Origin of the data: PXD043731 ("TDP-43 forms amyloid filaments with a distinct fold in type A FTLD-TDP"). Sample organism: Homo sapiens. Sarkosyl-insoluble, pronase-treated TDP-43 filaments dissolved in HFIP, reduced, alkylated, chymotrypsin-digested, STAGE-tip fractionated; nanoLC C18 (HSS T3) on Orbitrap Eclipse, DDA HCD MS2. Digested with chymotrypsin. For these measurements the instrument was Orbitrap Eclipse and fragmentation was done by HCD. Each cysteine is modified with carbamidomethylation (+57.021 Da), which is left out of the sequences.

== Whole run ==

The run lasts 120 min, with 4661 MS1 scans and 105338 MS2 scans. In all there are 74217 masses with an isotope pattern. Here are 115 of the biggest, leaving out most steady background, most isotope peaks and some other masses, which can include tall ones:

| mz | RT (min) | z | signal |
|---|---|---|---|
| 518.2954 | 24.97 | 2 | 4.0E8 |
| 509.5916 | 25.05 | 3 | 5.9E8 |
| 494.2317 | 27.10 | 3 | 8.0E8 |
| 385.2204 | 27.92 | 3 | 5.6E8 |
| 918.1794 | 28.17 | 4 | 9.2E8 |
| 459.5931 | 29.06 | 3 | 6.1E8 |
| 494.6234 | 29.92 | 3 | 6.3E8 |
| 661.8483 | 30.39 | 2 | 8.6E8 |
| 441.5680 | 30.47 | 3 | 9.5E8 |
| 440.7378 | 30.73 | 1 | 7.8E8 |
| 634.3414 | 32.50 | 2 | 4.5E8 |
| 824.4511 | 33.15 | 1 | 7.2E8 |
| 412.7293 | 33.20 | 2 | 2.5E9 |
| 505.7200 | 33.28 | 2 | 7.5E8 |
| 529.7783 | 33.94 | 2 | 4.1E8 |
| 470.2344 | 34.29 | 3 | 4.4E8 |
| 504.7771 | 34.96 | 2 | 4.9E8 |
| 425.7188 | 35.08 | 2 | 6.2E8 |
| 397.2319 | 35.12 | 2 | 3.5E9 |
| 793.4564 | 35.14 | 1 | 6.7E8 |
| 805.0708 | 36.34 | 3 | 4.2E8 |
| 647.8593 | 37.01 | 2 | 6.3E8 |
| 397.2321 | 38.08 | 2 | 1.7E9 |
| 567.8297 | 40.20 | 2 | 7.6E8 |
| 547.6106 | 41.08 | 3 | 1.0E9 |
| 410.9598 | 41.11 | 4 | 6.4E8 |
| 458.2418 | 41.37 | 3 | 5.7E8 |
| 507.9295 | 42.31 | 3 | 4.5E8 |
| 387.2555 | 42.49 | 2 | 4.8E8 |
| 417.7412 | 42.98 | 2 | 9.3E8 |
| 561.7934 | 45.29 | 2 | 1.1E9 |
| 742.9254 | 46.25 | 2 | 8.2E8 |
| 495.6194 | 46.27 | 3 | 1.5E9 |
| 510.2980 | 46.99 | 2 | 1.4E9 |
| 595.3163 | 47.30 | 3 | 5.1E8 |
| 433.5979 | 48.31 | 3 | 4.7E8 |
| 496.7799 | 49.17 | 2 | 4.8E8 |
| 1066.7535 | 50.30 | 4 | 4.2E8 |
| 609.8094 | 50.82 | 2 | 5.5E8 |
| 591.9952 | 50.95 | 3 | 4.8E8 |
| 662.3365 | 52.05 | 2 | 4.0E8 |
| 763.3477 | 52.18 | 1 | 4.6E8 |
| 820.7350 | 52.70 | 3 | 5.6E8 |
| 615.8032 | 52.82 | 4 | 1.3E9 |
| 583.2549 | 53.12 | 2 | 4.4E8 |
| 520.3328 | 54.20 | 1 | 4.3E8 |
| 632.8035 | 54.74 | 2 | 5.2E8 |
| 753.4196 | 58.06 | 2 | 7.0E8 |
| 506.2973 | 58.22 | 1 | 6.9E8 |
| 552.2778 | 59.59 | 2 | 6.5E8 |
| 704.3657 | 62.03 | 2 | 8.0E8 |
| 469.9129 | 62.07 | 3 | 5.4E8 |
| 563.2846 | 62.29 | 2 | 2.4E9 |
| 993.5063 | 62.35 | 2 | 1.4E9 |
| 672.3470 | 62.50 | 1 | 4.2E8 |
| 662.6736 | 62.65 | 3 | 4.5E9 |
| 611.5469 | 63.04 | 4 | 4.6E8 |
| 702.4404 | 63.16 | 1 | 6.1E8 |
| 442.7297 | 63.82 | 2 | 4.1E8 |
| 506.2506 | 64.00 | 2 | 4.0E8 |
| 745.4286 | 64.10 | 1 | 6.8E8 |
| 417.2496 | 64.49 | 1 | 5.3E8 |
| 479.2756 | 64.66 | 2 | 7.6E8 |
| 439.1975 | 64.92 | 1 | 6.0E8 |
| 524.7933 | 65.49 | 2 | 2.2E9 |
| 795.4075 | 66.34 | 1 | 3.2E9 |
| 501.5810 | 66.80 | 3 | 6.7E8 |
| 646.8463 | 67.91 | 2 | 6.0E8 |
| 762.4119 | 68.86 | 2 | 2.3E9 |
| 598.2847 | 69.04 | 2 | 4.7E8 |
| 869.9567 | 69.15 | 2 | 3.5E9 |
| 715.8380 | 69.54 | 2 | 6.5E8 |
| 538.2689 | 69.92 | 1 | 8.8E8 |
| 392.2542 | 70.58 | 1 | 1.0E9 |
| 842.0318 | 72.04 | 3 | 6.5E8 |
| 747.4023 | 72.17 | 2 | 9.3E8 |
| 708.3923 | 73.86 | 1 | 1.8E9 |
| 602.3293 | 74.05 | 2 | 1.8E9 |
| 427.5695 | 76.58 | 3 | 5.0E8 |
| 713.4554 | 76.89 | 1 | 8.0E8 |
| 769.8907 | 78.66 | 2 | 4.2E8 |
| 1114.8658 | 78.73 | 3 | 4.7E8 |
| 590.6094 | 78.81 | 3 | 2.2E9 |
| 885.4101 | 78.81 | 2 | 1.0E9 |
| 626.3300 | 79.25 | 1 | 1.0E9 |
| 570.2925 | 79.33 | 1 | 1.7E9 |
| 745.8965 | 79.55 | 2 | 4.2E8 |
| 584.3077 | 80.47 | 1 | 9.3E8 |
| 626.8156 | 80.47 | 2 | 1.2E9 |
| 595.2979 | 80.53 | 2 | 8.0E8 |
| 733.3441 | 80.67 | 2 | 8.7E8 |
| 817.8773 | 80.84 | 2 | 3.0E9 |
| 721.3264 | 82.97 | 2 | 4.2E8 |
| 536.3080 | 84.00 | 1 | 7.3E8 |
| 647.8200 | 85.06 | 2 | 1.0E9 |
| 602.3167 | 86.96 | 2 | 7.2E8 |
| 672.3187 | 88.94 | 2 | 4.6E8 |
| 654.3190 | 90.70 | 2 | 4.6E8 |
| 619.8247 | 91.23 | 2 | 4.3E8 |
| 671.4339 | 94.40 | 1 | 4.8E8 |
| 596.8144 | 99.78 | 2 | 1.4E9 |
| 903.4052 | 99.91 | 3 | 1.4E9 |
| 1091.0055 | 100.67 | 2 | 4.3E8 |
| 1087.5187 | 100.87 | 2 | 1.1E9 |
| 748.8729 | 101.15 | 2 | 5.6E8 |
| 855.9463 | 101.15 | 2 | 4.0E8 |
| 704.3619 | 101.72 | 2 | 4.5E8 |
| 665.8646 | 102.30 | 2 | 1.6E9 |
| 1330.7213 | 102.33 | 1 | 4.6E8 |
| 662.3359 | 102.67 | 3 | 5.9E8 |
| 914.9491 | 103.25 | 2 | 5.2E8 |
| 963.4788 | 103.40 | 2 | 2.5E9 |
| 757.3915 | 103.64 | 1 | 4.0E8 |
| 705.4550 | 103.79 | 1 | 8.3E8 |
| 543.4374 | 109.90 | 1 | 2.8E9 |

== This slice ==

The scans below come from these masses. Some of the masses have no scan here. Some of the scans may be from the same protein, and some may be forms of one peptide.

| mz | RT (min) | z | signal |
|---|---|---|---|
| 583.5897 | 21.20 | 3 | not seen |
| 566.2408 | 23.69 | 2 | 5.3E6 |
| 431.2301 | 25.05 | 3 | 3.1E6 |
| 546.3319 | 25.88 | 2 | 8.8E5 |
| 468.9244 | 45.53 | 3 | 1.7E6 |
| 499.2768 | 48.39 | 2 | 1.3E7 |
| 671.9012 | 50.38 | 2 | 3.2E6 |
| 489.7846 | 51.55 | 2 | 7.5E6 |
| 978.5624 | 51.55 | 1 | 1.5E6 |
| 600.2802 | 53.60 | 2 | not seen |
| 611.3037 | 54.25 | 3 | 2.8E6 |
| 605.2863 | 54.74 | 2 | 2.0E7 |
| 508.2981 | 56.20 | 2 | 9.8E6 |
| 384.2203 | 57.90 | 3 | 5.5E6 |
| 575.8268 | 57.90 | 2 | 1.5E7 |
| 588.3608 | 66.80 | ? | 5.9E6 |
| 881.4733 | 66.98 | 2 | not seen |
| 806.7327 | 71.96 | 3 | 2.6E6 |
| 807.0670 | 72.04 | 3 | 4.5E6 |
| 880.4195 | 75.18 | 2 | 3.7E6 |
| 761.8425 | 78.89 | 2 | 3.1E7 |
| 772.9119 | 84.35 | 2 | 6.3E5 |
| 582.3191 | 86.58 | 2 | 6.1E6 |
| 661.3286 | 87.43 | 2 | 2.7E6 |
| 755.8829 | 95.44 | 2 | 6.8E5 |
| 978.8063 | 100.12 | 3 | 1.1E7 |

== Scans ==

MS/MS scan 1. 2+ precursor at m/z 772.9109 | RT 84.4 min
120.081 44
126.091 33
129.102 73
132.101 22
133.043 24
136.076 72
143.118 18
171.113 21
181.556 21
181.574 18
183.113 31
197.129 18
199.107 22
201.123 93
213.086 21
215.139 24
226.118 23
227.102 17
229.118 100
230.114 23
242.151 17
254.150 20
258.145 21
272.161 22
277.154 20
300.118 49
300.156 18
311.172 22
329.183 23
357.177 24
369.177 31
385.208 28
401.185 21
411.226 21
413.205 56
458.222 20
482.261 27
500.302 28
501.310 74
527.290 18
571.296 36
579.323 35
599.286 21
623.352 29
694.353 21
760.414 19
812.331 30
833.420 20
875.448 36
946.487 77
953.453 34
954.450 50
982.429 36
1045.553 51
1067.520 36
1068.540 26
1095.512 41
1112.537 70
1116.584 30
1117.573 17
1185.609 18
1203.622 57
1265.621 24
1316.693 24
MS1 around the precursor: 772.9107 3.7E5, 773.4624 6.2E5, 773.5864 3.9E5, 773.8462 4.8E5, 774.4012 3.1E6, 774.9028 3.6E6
Proposed sequence: EVISAVADKLGSGEGL
Confidence in the match: 99%
Alternative assignments: none
Peak annotations: 132.10: y1, 760.41: y8, 875.45: y9, 946.49: y10, 1045.55: y11, 1116.58: y12, 1203.62: y13, 1316.69: y14, 229.12: b2, 171.11: y2-H2O, 300.16: y3-H2O, 357.18: y4-H2O, 1185.61: y13-H2O, 411.23: b4-H2O, 482.26: b5-H2O, 201.12: a2, 242.15: internal AVA, 254.15: internal ISA-H2O, 258.15: internal SAV, 272.16: internal ISA, 329.18: internal SAVA

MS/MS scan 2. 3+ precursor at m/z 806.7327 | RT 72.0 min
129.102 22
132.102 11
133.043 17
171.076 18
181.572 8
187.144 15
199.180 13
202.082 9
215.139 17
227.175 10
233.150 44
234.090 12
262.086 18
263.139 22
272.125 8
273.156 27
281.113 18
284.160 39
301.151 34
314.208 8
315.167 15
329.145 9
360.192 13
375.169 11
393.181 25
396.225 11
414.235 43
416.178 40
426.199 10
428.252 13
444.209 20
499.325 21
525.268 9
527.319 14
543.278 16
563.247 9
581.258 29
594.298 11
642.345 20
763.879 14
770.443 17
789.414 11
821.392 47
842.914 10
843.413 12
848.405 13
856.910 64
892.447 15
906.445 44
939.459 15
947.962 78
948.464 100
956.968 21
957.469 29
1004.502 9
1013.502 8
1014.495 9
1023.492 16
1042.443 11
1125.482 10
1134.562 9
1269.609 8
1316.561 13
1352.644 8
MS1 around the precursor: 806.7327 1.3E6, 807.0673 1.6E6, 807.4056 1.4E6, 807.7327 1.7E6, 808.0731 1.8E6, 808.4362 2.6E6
Proposed sequence: AGSLDVKVSETSSHQDAVTICTL
Confidence in the match: 99%
Alternative assignments: none
Peak annotations: 132.10: y1, 233.15: y2, 393.18: y3, 892.45: y8, 444.21: b5, 543.28: b6, 770.44: b8, 763.88: b15++, 821.39: b16++, 856.91: b17++, 906.45: b18++, 956.97: b19++, 1013.50: b20++, 215.14: y2-H2O, 375.17: y3-H2O, 426.20: b5-H2O, 525.27: b6-H2O, 947.96: b19-H2O++, 1004.50: b20-H2O++, 234.09: internal CT-CO, 262.09: internal CT, 314.21: internal VTI, 133.04: imm. C(cam), 948.46: b19-H2O++ iso1, 957.47: b19++ iso1

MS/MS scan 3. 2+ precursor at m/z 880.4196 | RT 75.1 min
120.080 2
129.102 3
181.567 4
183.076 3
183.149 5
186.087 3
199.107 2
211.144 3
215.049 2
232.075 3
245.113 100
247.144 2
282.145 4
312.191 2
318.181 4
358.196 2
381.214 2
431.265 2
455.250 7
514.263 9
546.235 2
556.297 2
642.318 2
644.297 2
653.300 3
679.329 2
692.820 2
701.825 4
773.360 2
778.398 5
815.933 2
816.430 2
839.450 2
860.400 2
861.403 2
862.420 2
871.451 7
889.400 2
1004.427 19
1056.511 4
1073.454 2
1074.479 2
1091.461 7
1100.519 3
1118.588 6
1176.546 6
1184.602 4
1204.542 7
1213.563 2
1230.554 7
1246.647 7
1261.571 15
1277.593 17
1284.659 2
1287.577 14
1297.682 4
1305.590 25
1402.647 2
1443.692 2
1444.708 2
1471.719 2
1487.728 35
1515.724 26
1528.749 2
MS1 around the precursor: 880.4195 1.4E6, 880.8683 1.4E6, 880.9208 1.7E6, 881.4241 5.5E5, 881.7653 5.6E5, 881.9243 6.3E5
Proposed sequence: ACPREQFDSLTPLPE
Confidence in the match: 99%
Alternative assignments: none
Peak annotations: 245.11: y2, 358.20: y3, 455.25: y4, 556.30: y5, 871.45: y8, 1528.75: y13, 232.08: b2, 889.40: b7, 1004.43: b8, 1091.46: b9, 546.24: b9++, 1204.54: b10, 1305.59: b11, 653.30: b11++, 1402.65: b12, 701.83: b12++, 1515.72: b13, 1073.45: b9-H2O, 1287.58: b11-H2O, 644.30: b11-H2O++, 692.82: b12-H2O++, 861.40: a7, 1176.55: a10, 1277.59: a11, 1487.73: a13, 183.15: internal PL-CO, 199.11: internal TP, 211.14: internal PL, 312.19: internal LTP, 773.36: internal PREQFD, 120.08: imm. F

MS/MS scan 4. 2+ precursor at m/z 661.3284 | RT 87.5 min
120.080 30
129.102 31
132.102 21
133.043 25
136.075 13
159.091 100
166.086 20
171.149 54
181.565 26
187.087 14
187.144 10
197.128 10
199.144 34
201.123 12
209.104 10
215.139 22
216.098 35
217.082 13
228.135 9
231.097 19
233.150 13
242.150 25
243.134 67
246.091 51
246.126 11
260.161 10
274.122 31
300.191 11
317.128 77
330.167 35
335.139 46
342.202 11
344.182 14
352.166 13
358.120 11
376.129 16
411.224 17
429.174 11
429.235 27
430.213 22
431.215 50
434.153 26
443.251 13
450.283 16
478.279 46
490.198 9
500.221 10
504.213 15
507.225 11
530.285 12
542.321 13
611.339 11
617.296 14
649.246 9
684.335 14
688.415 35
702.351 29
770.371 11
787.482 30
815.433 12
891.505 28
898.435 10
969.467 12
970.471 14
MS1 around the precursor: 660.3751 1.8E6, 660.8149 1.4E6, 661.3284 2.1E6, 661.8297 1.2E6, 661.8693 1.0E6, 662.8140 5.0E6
Proposed sequence: VVTEICLCSQL
Confidence in the match: 99%
Alternative assignments: none
Peak annotations: 132.10: y1, 260.16: y2, 507.23: y4, 199.14: b2, 300.19: b3, 429.24: b4, 542.32: b5, 702.35: b6, 815.43: b7, 242.15: y2-H2O, 243.13: y2-NH3, 330.17: y3-NH3, 490.20: y4-NH3, 411.22: b4-H2O, 684.34: b6-H2O, 171.15: a2, 344.18: internal TEI, 358.12: internal CSQ-H2O, 376.13: internal CSQ, 434.15: internal CLC, 443.25: internal VTEI, 504.21: internal TEIC, 133.04: imm. C(cam)

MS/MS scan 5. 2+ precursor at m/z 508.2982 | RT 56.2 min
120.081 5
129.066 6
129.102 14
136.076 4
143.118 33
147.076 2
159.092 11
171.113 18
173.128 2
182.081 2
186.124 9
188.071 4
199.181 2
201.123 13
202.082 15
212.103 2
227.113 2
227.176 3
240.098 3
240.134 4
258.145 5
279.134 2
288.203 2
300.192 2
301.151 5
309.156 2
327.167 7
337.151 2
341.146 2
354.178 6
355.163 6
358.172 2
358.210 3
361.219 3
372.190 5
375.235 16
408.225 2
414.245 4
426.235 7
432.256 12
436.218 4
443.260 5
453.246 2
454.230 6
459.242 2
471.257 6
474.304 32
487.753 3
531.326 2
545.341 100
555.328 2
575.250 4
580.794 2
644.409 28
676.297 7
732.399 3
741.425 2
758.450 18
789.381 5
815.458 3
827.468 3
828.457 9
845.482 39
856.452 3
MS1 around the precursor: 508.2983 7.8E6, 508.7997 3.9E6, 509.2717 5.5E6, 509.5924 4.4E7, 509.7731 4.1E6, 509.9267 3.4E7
Proposed sequence: GLSNVAVSRL
Confidence in the match: 99%
Alternative assignments: none
Peak annotations: 288.20: y2, 375.24: y3, 474.30: y4, 545.34: y5, 644.41: y6, 758.45: y7, 845.48: y8, 171.11: b2, 258.15: b3, 372.19: b4, 471.26: b5, 358.21: y3-NH3, 741.43: y7-NH3, 827.47: y8-H2O, 828.46: y8-NH3, 414.25: y8-H2O++, 240.13: b3-H2O, 354.18: b4-H2O, 355.16: b4-NH3, 453.25: b5-H2O, 454.23: b5-NH3, 143.12: a2, 443.26: a5, 173.13: internal LS-CO, 201.12: internal LS, 202.08: internal SN, 301.15: internal SNV

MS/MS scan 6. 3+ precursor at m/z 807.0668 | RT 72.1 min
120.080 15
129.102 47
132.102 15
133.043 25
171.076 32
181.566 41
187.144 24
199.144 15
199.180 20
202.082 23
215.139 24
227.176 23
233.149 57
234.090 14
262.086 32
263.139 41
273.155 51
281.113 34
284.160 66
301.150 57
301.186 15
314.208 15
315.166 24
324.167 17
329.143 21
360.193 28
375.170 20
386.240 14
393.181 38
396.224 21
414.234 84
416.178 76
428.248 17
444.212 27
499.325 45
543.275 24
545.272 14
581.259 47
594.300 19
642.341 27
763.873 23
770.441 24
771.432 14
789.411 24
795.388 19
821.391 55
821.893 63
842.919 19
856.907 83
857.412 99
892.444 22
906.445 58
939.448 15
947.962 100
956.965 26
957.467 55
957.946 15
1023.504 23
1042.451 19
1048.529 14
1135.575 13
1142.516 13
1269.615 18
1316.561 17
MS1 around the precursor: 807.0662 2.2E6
Proposed sequence: AGSLDVKVSETSSHQDAVTICTL selected as M+1
Confidence in the match: 99%
Alternative assignments: none
Peak annotations: 132.10: y1, 233.15: y2, 393.18: y3, 892.44: y8, 444.21: b5, 543.28: b6, 770.44: b8, 763.87: b15++, 821.39: b16++, 856.91: b17++, 906.45: b18++, 956.97: b19++, 215.14: y2-H2O, 375.17: y3-H2O, 947.96: b19-H2O++, 314.21: internal VTI, 133.04: imm. C(cam), 821.89: b16++ iso1, 857.41: b17++ iso1, 957.47: b19++ iso1

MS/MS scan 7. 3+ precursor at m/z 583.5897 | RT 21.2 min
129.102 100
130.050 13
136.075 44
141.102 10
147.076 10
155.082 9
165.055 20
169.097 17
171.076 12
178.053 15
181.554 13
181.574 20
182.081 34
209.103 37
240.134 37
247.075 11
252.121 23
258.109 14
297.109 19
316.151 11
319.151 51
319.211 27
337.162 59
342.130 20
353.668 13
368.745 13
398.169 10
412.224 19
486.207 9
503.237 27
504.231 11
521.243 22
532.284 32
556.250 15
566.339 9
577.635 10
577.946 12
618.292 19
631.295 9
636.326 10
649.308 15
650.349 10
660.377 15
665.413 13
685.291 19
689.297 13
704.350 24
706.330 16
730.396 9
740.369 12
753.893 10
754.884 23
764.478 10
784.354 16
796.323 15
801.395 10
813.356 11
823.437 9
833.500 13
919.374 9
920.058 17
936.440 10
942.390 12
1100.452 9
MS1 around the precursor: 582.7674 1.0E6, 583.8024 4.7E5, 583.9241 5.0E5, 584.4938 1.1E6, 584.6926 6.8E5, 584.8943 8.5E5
Proposed sequence: HAQPSQGTEQEKMDY
Confidence in the match: 99%
Alternative assignments: none
Peak annotations: 182.08: y1, 297.11: y2, 556.25: y4, 685.29: y5, 813.36: y6, 942.39: y7, 1100.45: y9, 209.10: b2, 337.16: b3, 521.24: b5, 649.31: b6, 706.33: b7, 353.67: b7++, 784.35: b14++, 796.32: y6-NH3, 398.17: y6-H2O++, 319.15: b3-H2O, 503.24: b5-H2O, 252.12: b5-H2O++, 631.30: b6-H2O, 316.15: b6-H2O++, 689.30: b7-NH3, 919.37: b9-NH3, 247.08: internal MD, 258.11: internal EQ, 136.08: imm. Y

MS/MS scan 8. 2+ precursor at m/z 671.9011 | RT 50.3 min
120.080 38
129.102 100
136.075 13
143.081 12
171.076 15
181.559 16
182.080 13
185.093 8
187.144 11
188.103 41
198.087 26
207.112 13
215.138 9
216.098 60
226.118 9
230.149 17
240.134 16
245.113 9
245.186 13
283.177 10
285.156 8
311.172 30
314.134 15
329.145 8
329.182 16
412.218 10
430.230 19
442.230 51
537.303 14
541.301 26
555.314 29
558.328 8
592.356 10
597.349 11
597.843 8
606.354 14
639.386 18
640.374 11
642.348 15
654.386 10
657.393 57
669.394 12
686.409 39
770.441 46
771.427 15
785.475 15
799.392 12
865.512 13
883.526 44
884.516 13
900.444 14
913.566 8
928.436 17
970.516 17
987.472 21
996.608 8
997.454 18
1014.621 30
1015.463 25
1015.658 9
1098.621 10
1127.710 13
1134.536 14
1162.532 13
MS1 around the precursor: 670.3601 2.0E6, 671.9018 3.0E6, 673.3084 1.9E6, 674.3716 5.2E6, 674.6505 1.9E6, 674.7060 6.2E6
Proposed sequence: NTITKVPSEKIL
Confidence in the match: 99%
Alternative assignments: none
Peak annotations: 245.19: y2, 686.41: y6, 785.48: y7, 913.57: y8, 1014.62: y9, 1127.71: y10, 216.10: b2, 329.18: b3, 430.23: b4, 558.33: b5, 657.39: b6, 970.52: b9, 1098.62: b10, 606.35: b11++, 996.61: y9-H2O, 198.09: b2-H2O, 311.17: b3-H2O, 412.22: b4-H2O, 541.30: b5-NH3, 639.39: b6-H2O, 640.37: b6-NH3, 597.35: b11-H2O++, 597.84: b11-NH3++, 188.10: a2, 185.09: internal PS, 187.14: internal TI-CO, 215.14: internal TI, 230.15: internal TK, 314.13: internal PSE, 442.23: internal PSEK, 555.31: internal PSEKI

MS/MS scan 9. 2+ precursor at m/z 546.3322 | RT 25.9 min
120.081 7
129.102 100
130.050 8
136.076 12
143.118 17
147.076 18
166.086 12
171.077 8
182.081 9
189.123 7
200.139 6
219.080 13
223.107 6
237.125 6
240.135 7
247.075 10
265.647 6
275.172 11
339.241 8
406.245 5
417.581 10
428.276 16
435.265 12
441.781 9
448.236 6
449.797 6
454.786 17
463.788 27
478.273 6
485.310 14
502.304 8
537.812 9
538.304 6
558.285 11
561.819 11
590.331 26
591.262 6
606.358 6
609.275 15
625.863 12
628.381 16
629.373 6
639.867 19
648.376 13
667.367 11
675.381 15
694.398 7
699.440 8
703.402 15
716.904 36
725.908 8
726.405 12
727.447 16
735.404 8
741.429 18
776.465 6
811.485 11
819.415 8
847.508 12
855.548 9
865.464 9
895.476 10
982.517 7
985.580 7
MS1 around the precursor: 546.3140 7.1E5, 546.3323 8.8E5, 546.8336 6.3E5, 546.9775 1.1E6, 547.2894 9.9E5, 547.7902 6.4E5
Proposed sequence: TRLKEVKAF
Confidence in the match: 55%
Alternative assignments: none
Peak annotations: 166.09: y1, 237.13: y2, 628.38: b5, 727.45: b6, 855.55: b7, 428.28: b7++, 463.79: b8++, 454.79: b8-H2O++, 537.81: prec-NH3++, 120.08: imm. F

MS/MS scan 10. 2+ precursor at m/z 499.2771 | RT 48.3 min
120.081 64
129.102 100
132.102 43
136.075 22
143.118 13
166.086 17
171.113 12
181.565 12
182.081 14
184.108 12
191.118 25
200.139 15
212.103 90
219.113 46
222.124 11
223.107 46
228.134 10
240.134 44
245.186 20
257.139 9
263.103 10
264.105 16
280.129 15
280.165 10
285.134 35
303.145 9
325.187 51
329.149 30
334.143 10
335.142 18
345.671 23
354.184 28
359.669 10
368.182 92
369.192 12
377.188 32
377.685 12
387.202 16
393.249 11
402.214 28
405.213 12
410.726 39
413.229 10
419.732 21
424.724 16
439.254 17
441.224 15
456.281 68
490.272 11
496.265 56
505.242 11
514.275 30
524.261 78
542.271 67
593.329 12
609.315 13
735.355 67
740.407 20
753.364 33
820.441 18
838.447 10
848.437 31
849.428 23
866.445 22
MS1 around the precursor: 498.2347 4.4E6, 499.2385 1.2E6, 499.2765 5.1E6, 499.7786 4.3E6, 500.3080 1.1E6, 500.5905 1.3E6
Proposed sequence: EKFHPNLL
Confidence in the match: 90%
Alternative assignments: none
Peak annotations: 132.10: y1, 245.19: y2, 456.28: y4, 740.41: y6, 405.21: b3, 542.27: b4, 753.36: b6, 377.19: b6++, 866.45: b7, 439.25: y4-NH3, 240.13: b2-H2O, 387.20: b3-H2O, 524.26: b4-H2O, 735.36: b6-H2O, 368.18: b6-H2O++, 848.44: b7-H2O, 849.43: b7-NH3, 424.72: b7-H2O++, 514.28: a4, 490.27: prec-H2O++, 184.11: internal PN-CO, 200.14: internal NL-CO, 212.10: internal PN, 228.13: internal NL, 257.14: internal FH-CO, 285.13: internal FH, 325.19: internal PNL, 413.23: internal KFH, 120.08: imm. F

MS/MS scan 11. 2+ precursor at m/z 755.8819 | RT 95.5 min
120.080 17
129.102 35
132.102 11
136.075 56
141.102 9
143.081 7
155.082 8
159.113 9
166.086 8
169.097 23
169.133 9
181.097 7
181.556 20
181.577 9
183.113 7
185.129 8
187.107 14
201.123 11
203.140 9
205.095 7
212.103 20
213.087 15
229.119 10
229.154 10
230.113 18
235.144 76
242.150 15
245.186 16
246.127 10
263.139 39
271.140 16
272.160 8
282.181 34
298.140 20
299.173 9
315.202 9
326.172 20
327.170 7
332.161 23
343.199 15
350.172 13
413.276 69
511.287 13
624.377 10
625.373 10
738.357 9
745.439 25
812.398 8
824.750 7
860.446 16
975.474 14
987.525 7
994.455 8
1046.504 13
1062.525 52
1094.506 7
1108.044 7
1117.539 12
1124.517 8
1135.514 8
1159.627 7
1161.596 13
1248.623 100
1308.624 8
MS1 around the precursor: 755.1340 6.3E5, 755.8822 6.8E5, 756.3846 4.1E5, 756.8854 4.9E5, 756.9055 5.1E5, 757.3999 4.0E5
Proposed sequence: YVSVSDDARMIAAL
Confidence in the match: 99%
Alternative assignments: none
Peak annotations: 132.10: y1, 203.14: y2, 745.44: y7, 1062.53: y10, 1161.60: y11, 1248.62: y12, 263.14: b2, 350.17: b3, 1124.52: b10, 1308.62: b12, 185.13: y2-H2O, 332.16: b3-H2O, 235.14: a2, 136.08: imm. Y

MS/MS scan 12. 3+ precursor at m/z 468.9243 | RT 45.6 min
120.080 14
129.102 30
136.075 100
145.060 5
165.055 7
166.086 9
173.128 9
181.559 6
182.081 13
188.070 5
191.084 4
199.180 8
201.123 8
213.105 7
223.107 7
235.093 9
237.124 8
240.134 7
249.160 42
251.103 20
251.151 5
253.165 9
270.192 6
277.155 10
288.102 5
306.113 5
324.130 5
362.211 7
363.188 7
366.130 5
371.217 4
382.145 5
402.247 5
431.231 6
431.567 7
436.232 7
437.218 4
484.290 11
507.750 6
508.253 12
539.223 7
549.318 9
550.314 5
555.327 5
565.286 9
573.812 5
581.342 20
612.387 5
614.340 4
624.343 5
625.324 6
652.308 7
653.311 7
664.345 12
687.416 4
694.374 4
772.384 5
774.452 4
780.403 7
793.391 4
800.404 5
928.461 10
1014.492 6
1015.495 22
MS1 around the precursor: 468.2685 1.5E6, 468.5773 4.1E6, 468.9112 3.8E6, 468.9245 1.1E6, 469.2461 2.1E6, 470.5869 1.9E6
Proposed sequence: LRVDKEDFNRI
Confidence in the match: 90%
Alternative assignments: none
Peak annotations: 402.25: y3, 549.32: y4, 664.35: y5, 793.39: y6, 431.23: y10+++, 270.19: b2, 484.29: b4, 612.39: b5, 371.22: b6++, 253.17: b2-NH3, 362.21: b6-H2O++, 120.08: imm. F, 431.57: y10+++ iso1

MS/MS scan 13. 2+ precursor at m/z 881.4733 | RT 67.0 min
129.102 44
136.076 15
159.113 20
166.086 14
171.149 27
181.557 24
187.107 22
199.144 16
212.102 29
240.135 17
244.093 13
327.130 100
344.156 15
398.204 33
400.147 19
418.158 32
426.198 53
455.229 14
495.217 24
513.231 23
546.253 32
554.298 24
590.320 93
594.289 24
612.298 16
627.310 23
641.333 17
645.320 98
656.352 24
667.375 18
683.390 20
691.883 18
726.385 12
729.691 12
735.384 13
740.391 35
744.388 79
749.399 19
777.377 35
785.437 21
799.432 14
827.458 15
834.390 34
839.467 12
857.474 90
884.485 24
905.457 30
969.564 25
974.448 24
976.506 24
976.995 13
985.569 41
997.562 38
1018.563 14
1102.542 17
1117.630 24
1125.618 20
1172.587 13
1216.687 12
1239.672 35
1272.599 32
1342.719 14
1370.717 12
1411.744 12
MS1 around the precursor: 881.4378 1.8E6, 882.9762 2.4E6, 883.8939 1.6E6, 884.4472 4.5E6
Proposed sequence: SSGGEKVVLKPNDVSVF
Confidence in the match: 99%
Alternative assignments: none
Peak annotations: 166.09: y1, 777.38: y7, 1018.56: y9, 1117.63: y10, 1216.69: y11, 418.16: b5, 546.25: b6, 645.32: b7, 744.39: b8, 857.47: b9, 985.57: b10, 656.35: b13++, 749.40: b15++, 785.44: y15-H2O++, 400.15: b5-H2O, 627.31: b7-H2O, 726.39: b8-H2O, 839.47: b9-H2O, 590.32: b12-NH3++, 740.39: b15-H2O++, 159.11: internal VS-CO, 171.15: internal VV-CO, 187.11: internal VS, 199.14: internal VV, 212.10: internal PN, 244.09: internal GGE, 327.13: internal PND, 426.20: internal PNDV, 513.23: internal PNDVS, 612.30: internal PNDVSV

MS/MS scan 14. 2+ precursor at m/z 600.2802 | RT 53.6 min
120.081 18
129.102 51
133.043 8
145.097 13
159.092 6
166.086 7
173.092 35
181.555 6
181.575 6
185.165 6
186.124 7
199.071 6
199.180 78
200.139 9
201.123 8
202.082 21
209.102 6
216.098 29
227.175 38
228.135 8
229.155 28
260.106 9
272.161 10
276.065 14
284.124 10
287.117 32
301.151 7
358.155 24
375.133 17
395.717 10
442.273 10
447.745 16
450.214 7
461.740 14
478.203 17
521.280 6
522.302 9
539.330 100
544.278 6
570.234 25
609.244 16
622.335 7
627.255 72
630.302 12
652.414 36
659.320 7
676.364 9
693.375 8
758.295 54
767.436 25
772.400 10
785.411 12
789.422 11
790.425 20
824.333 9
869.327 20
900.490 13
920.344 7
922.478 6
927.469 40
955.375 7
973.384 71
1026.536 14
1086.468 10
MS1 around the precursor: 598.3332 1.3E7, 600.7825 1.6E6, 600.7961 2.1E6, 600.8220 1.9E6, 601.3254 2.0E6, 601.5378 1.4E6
Proposed sequence: LLSQMGPDAHM
Confidence in the match: 99%
Alternative assignments: none
Peak annotations: 287.12: y2, 358.16: y3, 570.23: y5, 627.26: y6, 758.30: y7, 973.38: y9, 1086.47: y10, 227.18: b2, 609.24: y6-H2O, 869.33: y8-NH3, 955.38: y9-H2O, 199.18: a2, 284.12: internal PDA

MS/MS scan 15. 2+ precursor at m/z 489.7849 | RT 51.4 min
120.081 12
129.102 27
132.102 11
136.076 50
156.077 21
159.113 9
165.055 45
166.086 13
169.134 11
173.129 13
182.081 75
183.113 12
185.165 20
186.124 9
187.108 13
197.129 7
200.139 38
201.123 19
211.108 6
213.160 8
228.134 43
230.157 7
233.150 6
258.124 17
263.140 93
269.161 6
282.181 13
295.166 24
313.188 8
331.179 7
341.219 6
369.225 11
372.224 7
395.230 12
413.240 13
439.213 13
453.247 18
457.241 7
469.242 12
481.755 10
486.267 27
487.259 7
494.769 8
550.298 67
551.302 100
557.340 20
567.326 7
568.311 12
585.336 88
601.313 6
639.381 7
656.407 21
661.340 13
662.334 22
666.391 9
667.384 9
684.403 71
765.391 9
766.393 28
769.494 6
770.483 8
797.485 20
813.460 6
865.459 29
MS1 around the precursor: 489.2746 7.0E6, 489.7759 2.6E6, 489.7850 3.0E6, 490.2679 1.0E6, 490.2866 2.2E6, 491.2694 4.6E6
Proposed sequence: KGSVNVVIY
Confidence in the match: 98%
Alternative assignments: none
Peak annotations: 182.08: y1, 295.17: y2, 186.12: b2, 372.22: b4, 486.27: b5, 585.34: b6, 684.40: b7, 797.49: b8, 469.24: b5-NH3, 567.33: b6-H2O, 568.31: b6-NH3, 666.39: b7-H2O, 667.38: b7-NH3, 557.34: a6, 656.41: a7, 769.49: a8, 313.19: internal VNV, 136.08: imm. Y

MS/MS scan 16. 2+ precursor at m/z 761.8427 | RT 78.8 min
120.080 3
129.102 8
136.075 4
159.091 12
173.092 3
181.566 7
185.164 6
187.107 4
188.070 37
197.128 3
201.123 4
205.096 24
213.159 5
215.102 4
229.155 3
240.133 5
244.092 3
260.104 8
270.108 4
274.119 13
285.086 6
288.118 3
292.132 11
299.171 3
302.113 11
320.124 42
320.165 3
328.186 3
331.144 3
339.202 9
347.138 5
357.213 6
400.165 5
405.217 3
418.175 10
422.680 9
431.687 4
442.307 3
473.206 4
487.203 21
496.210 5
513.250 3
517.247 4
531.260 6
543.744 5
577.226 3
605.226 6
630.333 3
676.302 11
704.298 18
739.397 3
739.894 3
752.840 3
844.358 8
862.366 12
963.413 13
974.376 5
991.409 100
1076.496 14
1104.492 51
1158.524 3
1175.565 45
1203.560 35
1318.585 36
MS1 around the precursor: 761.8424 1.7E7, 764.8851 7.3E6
Proposed sequence: RQCCVGTELVDW
Confidence in the match: 99%
Alternative assignments: none
Peak annotations: 205.10: y1, 320.12: y2, 605.23: b4, 704.30: b5, 862.37: b7, 431.69: b7++, 991.41: b8, 496.21: b8++, 1104.49: b9, 1203.56: b10, 1318.59: b11, 302.11: y2-H2O, 844.36: b7-H2O, 422.68: b7-H2O++, 974.38: b8-NH3, 487.20: b8-H2O++, 543.74: b9-H2O++, 676.30: a5, 963.41: a8, 1076.50: a9, 1175.57: a10, 752.84: prec-H2O++, 185.16: internal LV-CO, 187.11: internal VD-CO, 213.16: internal LV, 215.10: internal VD, 260.10: internal CV, 270.11: internal GTE-H2O, 288.12: internal GTE, 328.19: internal LVD, 418.18: internal CVGT, 159.09: imm. W

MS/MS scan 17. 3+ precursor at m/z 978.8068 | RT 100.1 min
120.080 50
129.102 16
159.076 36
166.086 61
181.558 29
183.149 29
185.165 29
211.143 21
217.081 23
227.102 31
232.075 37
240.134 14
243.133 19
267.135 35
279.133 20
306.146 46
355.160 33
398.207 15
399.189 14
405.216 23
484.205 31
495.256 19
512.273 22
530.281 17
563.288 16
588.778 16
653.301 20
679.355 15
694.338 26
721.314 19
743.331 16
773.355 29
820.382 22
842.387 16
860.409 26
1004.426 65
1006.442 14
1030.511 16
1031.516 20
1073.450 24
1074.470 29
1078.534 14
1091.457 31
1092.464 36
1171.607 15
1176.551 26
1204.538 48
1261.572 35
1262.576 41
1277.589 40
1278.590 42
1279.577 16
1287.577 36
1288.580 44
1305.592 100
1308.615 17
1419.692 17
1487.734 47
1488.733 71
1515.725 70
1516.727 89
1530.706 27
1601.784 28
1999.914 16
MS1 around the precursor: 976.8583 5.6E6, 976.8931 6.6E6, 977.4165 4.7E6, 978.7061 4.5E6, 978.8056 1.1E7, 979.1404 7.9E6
Proposed sequence: ACPREQFDSLTPLPEQEGPTVGTVGTF selected as M+1
Confidence in the match: 90%
Alternative assignments: none
Peak annotations: 166.09: y1, 267.14: y2, 232.08: b2, 1004.43: b8, 1091.46: b9, 1204.54: b10, 1305.59: b11, 653.30: b11++, 1515.73: b13, 306.15: y3-H2O, 405.22: y4-H2O, 563.29: y6-H2O, 1073.45: b9-H2O, 1287.58: b11-H2O, 1176.55: a10, 1277.59: a11, 1487.73: a13, 355.16: internal PEQ, 484.21: internal PEQE, 694.34: internal PLPEQE, 773.36: internal PREQFD, 120.08: imm. F, 1092.46: b9 iso1, 1278.59: a11 iso1, 1288.58: b11-H2O iso1, 1488.73: a13 iso1, 1516.73: b13 iso1

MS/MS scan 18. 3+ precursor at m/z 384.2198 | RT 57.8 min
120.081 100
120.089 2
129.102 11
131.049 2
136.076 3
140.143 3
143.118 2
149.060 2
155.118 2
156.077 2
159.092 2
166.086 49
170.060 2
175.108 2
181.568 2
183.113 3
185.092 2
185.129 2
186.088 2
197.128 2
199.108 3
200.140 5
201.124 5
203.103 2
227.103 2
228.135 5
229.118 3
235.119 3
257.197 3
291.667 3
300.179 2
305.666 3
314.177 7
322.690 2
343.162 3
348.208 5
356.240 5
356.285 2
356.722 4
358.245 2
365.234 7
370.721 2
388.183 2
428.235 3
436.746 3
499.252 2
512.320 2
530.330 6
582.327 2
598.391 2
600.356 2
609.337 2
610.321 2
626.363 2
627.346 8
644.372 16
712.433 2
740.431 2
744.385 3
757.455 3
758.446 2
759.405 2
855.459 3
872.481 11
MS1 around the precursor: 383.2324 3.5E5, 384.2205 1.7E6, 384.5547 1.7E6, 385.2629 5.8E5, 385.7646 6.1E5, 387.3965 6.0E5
Proposed sequence: KKTTANLDLF
Confidence in the match: 99%
Alternative assignments: none
Peak annotations: 166.09: y1, 257.20: b2, 129.10: b2++, 358.25: b3, 530.33: b5, 644.37: b6, 322.69: b6++, 757.46: b7, 872.48: b8, 436.75: b8++, 512.32: b5-H2O, 626.36: b6-H2O, 627.35: b6-NH3, 314.18: b6-NH3++, 740.43: b7-NH3, 370.72: b7-NH3++, 855.46: b8-NH3, 428.24: b8-NH3++, 175.11: internal TT-CO, 185.09: internal TT-H2O, 186.09: internal AN, 200.14: internal NL-CO, 201.12: internal LD-CO, 203.10: internal TT, 228.14: internal NL, 229.12: internal LD, 343.16: internal NLD, 388.18: internal TTAN, 120.08: imm. F

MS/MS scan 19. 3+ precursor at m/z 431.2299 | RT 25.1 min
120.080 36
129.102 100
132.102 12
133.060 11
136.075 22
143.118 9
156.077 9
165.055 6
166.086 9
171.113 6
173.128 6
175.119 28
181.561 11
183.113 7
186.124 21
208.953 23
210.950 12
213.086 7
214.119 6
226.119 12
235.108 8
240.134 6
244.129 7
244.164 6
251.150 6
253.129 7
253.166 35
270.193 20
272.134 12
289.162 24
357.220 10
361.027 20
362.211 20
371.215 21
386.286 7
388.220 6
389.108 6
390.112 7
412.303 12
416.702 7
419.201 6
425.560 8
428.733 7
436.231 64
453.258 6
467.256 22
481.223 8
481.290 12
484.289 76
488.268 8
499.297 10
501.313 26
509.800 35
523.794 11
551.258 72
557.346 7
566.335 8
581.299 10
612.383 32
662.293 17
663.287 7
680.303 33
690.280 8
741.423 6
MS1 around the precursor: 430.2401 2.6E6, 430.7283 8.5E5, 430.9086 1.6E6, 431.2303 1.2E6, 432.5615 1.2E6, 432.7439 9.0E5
Compared with scan 12, the neutral mass is about 113.08 Da lighter. The peaks in common include scan 12's b2, b4, b5 and b6++. Moved by the same mass: scan 12's y3 to 289.16 (y2 here), y4 to 436.23 (y3 here), y5 to 551.26 (y4 here), y6 to 680.30 (y5 here).
Proposed sequence: LRVDKEDFNR
Confidence in the match: 99%
Alternative assignments: none
Peak annotations: 175.12: y1, 289.16: y2, 436.23: y3, 551.26: y4, 680.30: y5, 270.19: b2, 484.29: b4, 612.38: b5, 741.42: b6, 371.22: b6++, 428.73: b7++, 272.13: y2-NH3, 419.20: y3-NH3, 662.29: y5-H2O, 253.17: b2-NH3, 362.21: b6-H2O++, 244.13: internal DK, 499.30: internal RVDK, 120.08: imm. F

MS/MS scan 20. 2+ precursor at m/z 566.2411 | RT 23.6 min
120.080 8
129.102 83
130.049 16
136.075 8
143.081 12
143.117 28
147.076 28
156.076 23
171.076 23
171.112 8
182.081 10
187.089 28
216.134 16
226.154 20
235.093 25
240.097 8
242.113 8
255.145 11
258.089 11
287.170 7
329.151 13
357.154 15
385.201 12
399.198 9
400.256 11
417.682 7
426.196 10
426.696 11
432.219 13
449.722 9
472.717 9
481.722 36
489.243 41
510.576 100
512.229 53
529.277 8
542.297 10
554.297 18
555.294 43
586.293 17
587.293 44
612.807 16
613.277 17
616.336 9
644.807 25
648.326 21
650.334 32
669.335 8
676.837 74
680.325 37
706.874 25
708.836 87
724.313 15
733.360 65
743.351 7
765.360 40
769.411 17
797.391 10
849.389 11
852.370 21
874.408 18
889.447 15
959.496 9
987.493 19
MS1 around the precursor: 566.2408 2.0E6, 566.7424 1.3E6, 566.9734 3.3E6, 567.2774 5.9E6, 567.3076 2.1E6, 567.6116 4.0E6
Proposed sequence: MMQQTPCVH
Confidence in the match: 80%
Alternative assignments: none
Peak annotations: 156.08: y1, 255.15: y2, 512.23: y4, 613.28: y5, 724.31: y6-NH3, 852.37: y7-NH3, 426.20: y7-H2O++, 235.09: a2, 426.70: y7-H2O++ iso1

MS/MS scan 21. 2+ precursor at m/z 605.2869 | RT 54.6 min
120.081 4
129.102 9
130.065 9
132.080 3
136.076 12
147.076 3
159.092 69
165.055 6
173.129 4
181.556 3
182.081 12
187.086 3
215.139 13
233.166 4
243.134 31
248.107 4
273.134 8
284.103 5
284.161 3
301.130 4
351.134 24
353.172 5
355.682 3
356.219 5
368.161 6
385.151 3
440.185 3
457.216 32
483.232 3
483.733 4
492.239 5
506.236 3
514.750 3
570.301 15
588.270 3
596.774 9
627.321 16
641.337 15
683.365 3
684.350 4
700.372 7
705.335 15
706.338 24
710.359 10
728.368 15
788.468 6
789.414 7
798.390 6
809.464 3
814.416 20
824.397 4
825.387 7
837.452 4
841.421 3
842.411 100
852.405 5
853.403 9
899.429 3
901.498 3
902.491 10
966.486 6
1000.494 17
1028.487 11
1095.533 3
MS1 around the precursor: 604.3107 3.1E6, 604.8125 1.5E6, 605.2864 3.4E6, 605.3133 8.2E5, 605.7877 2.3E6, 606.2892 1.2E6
Proposed sequence: RQGDIGTNWY
Confidence in the match: 99%
Alternative assignments: none
Peak annotations: 182.08: y1, 368.16: y2, 457.22: b4, 570.30: b5, 627.32: b6, 728.37: b7, 842.41: b8, 1028.49: b9, 514.75: b9++, 440.19: b4-NH3, 710.36: b7-H2O, 355.68: b7-H2O++, 824.40: b8-H2O, 825.39: b8-NH3, 506.24: b9-NH3++, 700.37: a7, 814.42: a8, 1000.49: a9, 596.77: prec-NH3++, 273.13: internal NW-CO, 301.13: internal NW, 136.08: imm. Y, 159.09: imm. W

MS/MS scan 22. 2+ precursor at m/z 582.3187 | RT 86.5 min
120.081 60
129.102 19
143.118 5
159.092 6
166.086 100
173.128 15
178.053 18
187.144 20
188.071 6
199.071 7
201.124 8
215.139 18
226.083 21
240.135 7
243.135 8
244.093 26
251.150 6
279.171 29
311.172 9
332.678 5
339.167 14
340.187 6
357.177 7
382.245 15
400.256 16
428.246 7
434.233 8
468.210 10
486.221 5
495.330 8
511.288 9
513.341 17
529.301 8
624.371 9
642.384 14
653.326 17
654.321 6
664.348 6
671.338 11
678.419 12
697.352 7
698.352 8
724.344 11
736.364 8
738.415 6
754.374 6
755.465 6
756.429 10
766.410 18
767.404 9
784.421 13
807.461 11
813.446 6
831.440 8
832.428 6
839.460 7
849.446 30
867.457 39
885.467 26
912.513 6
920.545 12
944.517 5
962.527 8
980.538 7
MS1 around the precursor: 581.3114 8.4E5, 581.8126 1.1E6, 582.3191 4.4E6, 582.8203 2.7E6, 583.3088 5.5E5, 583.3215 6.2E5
Proposed sequence: ENLEKGITLF
Confidence in the match: 99%
Alternative assignments: none
Peak annotations: 166.09: y1, 279.17: y2, 678.42: y6, 807.46: y7, 920.55: y8, 244.09: b2, 357.18: b3, 486.22: b4, 671.34: b6, 784.42: b7, 885.47: b8, 226.08: b2-H2O, 339.17: b3-H2O, 468.21: b4-H2O, 653.33: b6-H2O, 766.41: b7-H2O, 867.46: b8-H2O, 434.23: b8-H2O++, 980.54: b9-H2O, 756.43: a7, 187.14: internal IT-CO, 215.14: internal IT, 243.14: internal LE, 400.26: internal KGIT, 120.08: imm. F

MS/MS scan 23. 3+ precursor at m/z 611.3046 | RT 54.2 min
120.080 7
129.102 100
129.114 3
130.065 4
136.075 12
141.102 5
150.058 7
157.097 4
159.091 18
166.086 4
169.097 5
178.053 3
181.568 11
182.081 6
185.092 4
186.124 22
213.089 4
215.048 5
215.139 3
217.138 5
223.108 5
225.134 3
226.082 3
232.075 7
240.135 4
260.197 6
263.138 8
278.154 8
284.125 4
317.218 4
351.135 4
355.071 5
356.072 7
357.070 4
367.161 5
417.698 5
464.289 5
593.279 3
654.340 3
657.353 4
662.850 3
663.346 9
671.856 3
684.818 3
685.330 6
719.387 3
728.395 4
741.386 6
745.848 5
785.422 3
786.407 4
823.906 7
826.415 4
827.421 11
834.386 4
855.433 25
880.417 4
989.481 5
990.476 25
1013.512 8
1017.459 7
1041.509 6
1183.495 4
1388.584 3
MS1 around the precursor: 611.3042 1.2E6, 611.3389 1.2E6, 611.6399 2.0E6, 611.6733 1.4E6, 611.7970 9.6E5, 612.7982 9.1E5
Proposed sequence: GKGVVCTLHEGDDFGKL
Confidence in the match: 90%
Alternative assignments: none
Peak annotations: 260.20: y2, 317.22: y3, 464.29: y4, 880.42: y8, 1017.46: y9, 745.85: y13++, 823.91: y15++, 186.12: b2, 684.82: b13++, 169.10: b2-NH3, 225.13: b3-H2O, 685.33: b7-NH3, 120.08: imm. F

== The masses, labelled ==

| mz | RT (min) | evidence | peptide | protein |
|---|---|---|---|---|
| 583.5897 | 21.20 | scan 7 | HAQPSQGTEQEKMDY | RAPGEF4 |
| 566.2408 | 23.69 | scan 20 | MMQQTPCVH (uncertain) | RAPGEF4, if the peptide is right |
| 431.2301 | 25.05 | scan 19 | LRVDKEDFNR | RAPGEF4 |
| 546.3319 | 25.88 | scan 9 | TRLKEVKAF (uncertain) | RAPGEF4, if the peptide is right |
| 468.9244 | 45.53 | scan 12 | LRVDKEDFNRI | RAPGEF4 |
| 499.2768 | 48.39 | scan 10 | EKFHPNLL | RAPGEF4 |
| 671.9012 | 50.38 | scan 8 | NTITKVPSEKIL | RAPGEF4 |
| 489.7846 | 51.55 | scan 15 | KGSVNVVIY | RAPGEF4 |
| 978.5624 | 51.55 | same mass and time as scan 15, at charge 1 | KGSVNVVIY | RAPGEF4 |
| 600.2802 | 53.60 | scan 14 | LLSQMGPDAHM | RAPGEF4 |
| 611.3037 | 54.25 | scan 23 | GKGVVCTLHEGDDFGKL | RAPGEF4 |
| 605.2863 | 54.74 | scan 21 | RQGDIGTNWY | RAPGEF4 |
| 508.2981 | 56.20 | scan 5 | GLSNVAVSRL | RAPGEF4 |
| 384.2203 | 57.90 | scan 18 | KKTTANLDLF | RAPGEF4 |
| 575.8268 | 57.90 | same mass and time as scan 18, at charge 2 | KKTTANLDLF | RAPGEF4 |
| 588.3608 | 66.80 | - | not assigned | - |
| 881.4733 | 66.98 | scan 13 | SSGGEKVVLKPNDVSVF | RAPGEF4 |
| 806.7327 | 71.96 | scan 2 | AGSLDVKVSETSSHQDAVTICTL | RAPGEF4 |
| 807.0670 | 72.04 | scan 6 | AGSLDVKVSETSSHQDAVTICTL selected as M+1 | RAPGEF4 |
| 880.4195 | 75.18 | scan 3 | ACPREQFDSLTPLPE | RAPGEF4 |
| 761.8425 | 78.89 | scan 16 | RQCCVGTELVDW | RAPGEF4 |
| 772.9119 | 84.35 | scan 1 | EVISAVADKLGSGEGL | RAPGEF4 |
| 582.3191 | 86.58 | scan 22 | ENLEKGITLF | RAPGEF4 |
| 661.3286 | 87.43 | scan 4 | VVTEICLCSQL | RAPGEF4 |
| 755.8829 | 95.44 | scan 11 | YVSVSDDARMIAAL | RAPGEF4 |
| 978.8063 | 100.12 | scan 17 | ACPREQFDSLTPLPEQEGPTVGTVGTF selected as M+1 | RAPGEF4 |

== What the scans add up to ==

- Scans 1, 2, 3, 4, 5, 6, 7, 8, 10, 11, 12, 13, 14, 15, 16, 17, 18, 19, 21, 22 and 23: 20 peptides of Rap guanine nucleotide exchange factor 4 (RAPGEF4, Q8WZA2). These scans cover residues 45-52, 62-81, 85-107, 193-204, 233-244, 318-328, 399-424, 446-456, 555-569, 606-619, 694-709, 715-731, 742-768, 807-816, 827-837 and 869-878 of its 1011 residues. Scans 9 and 20 may belong here too.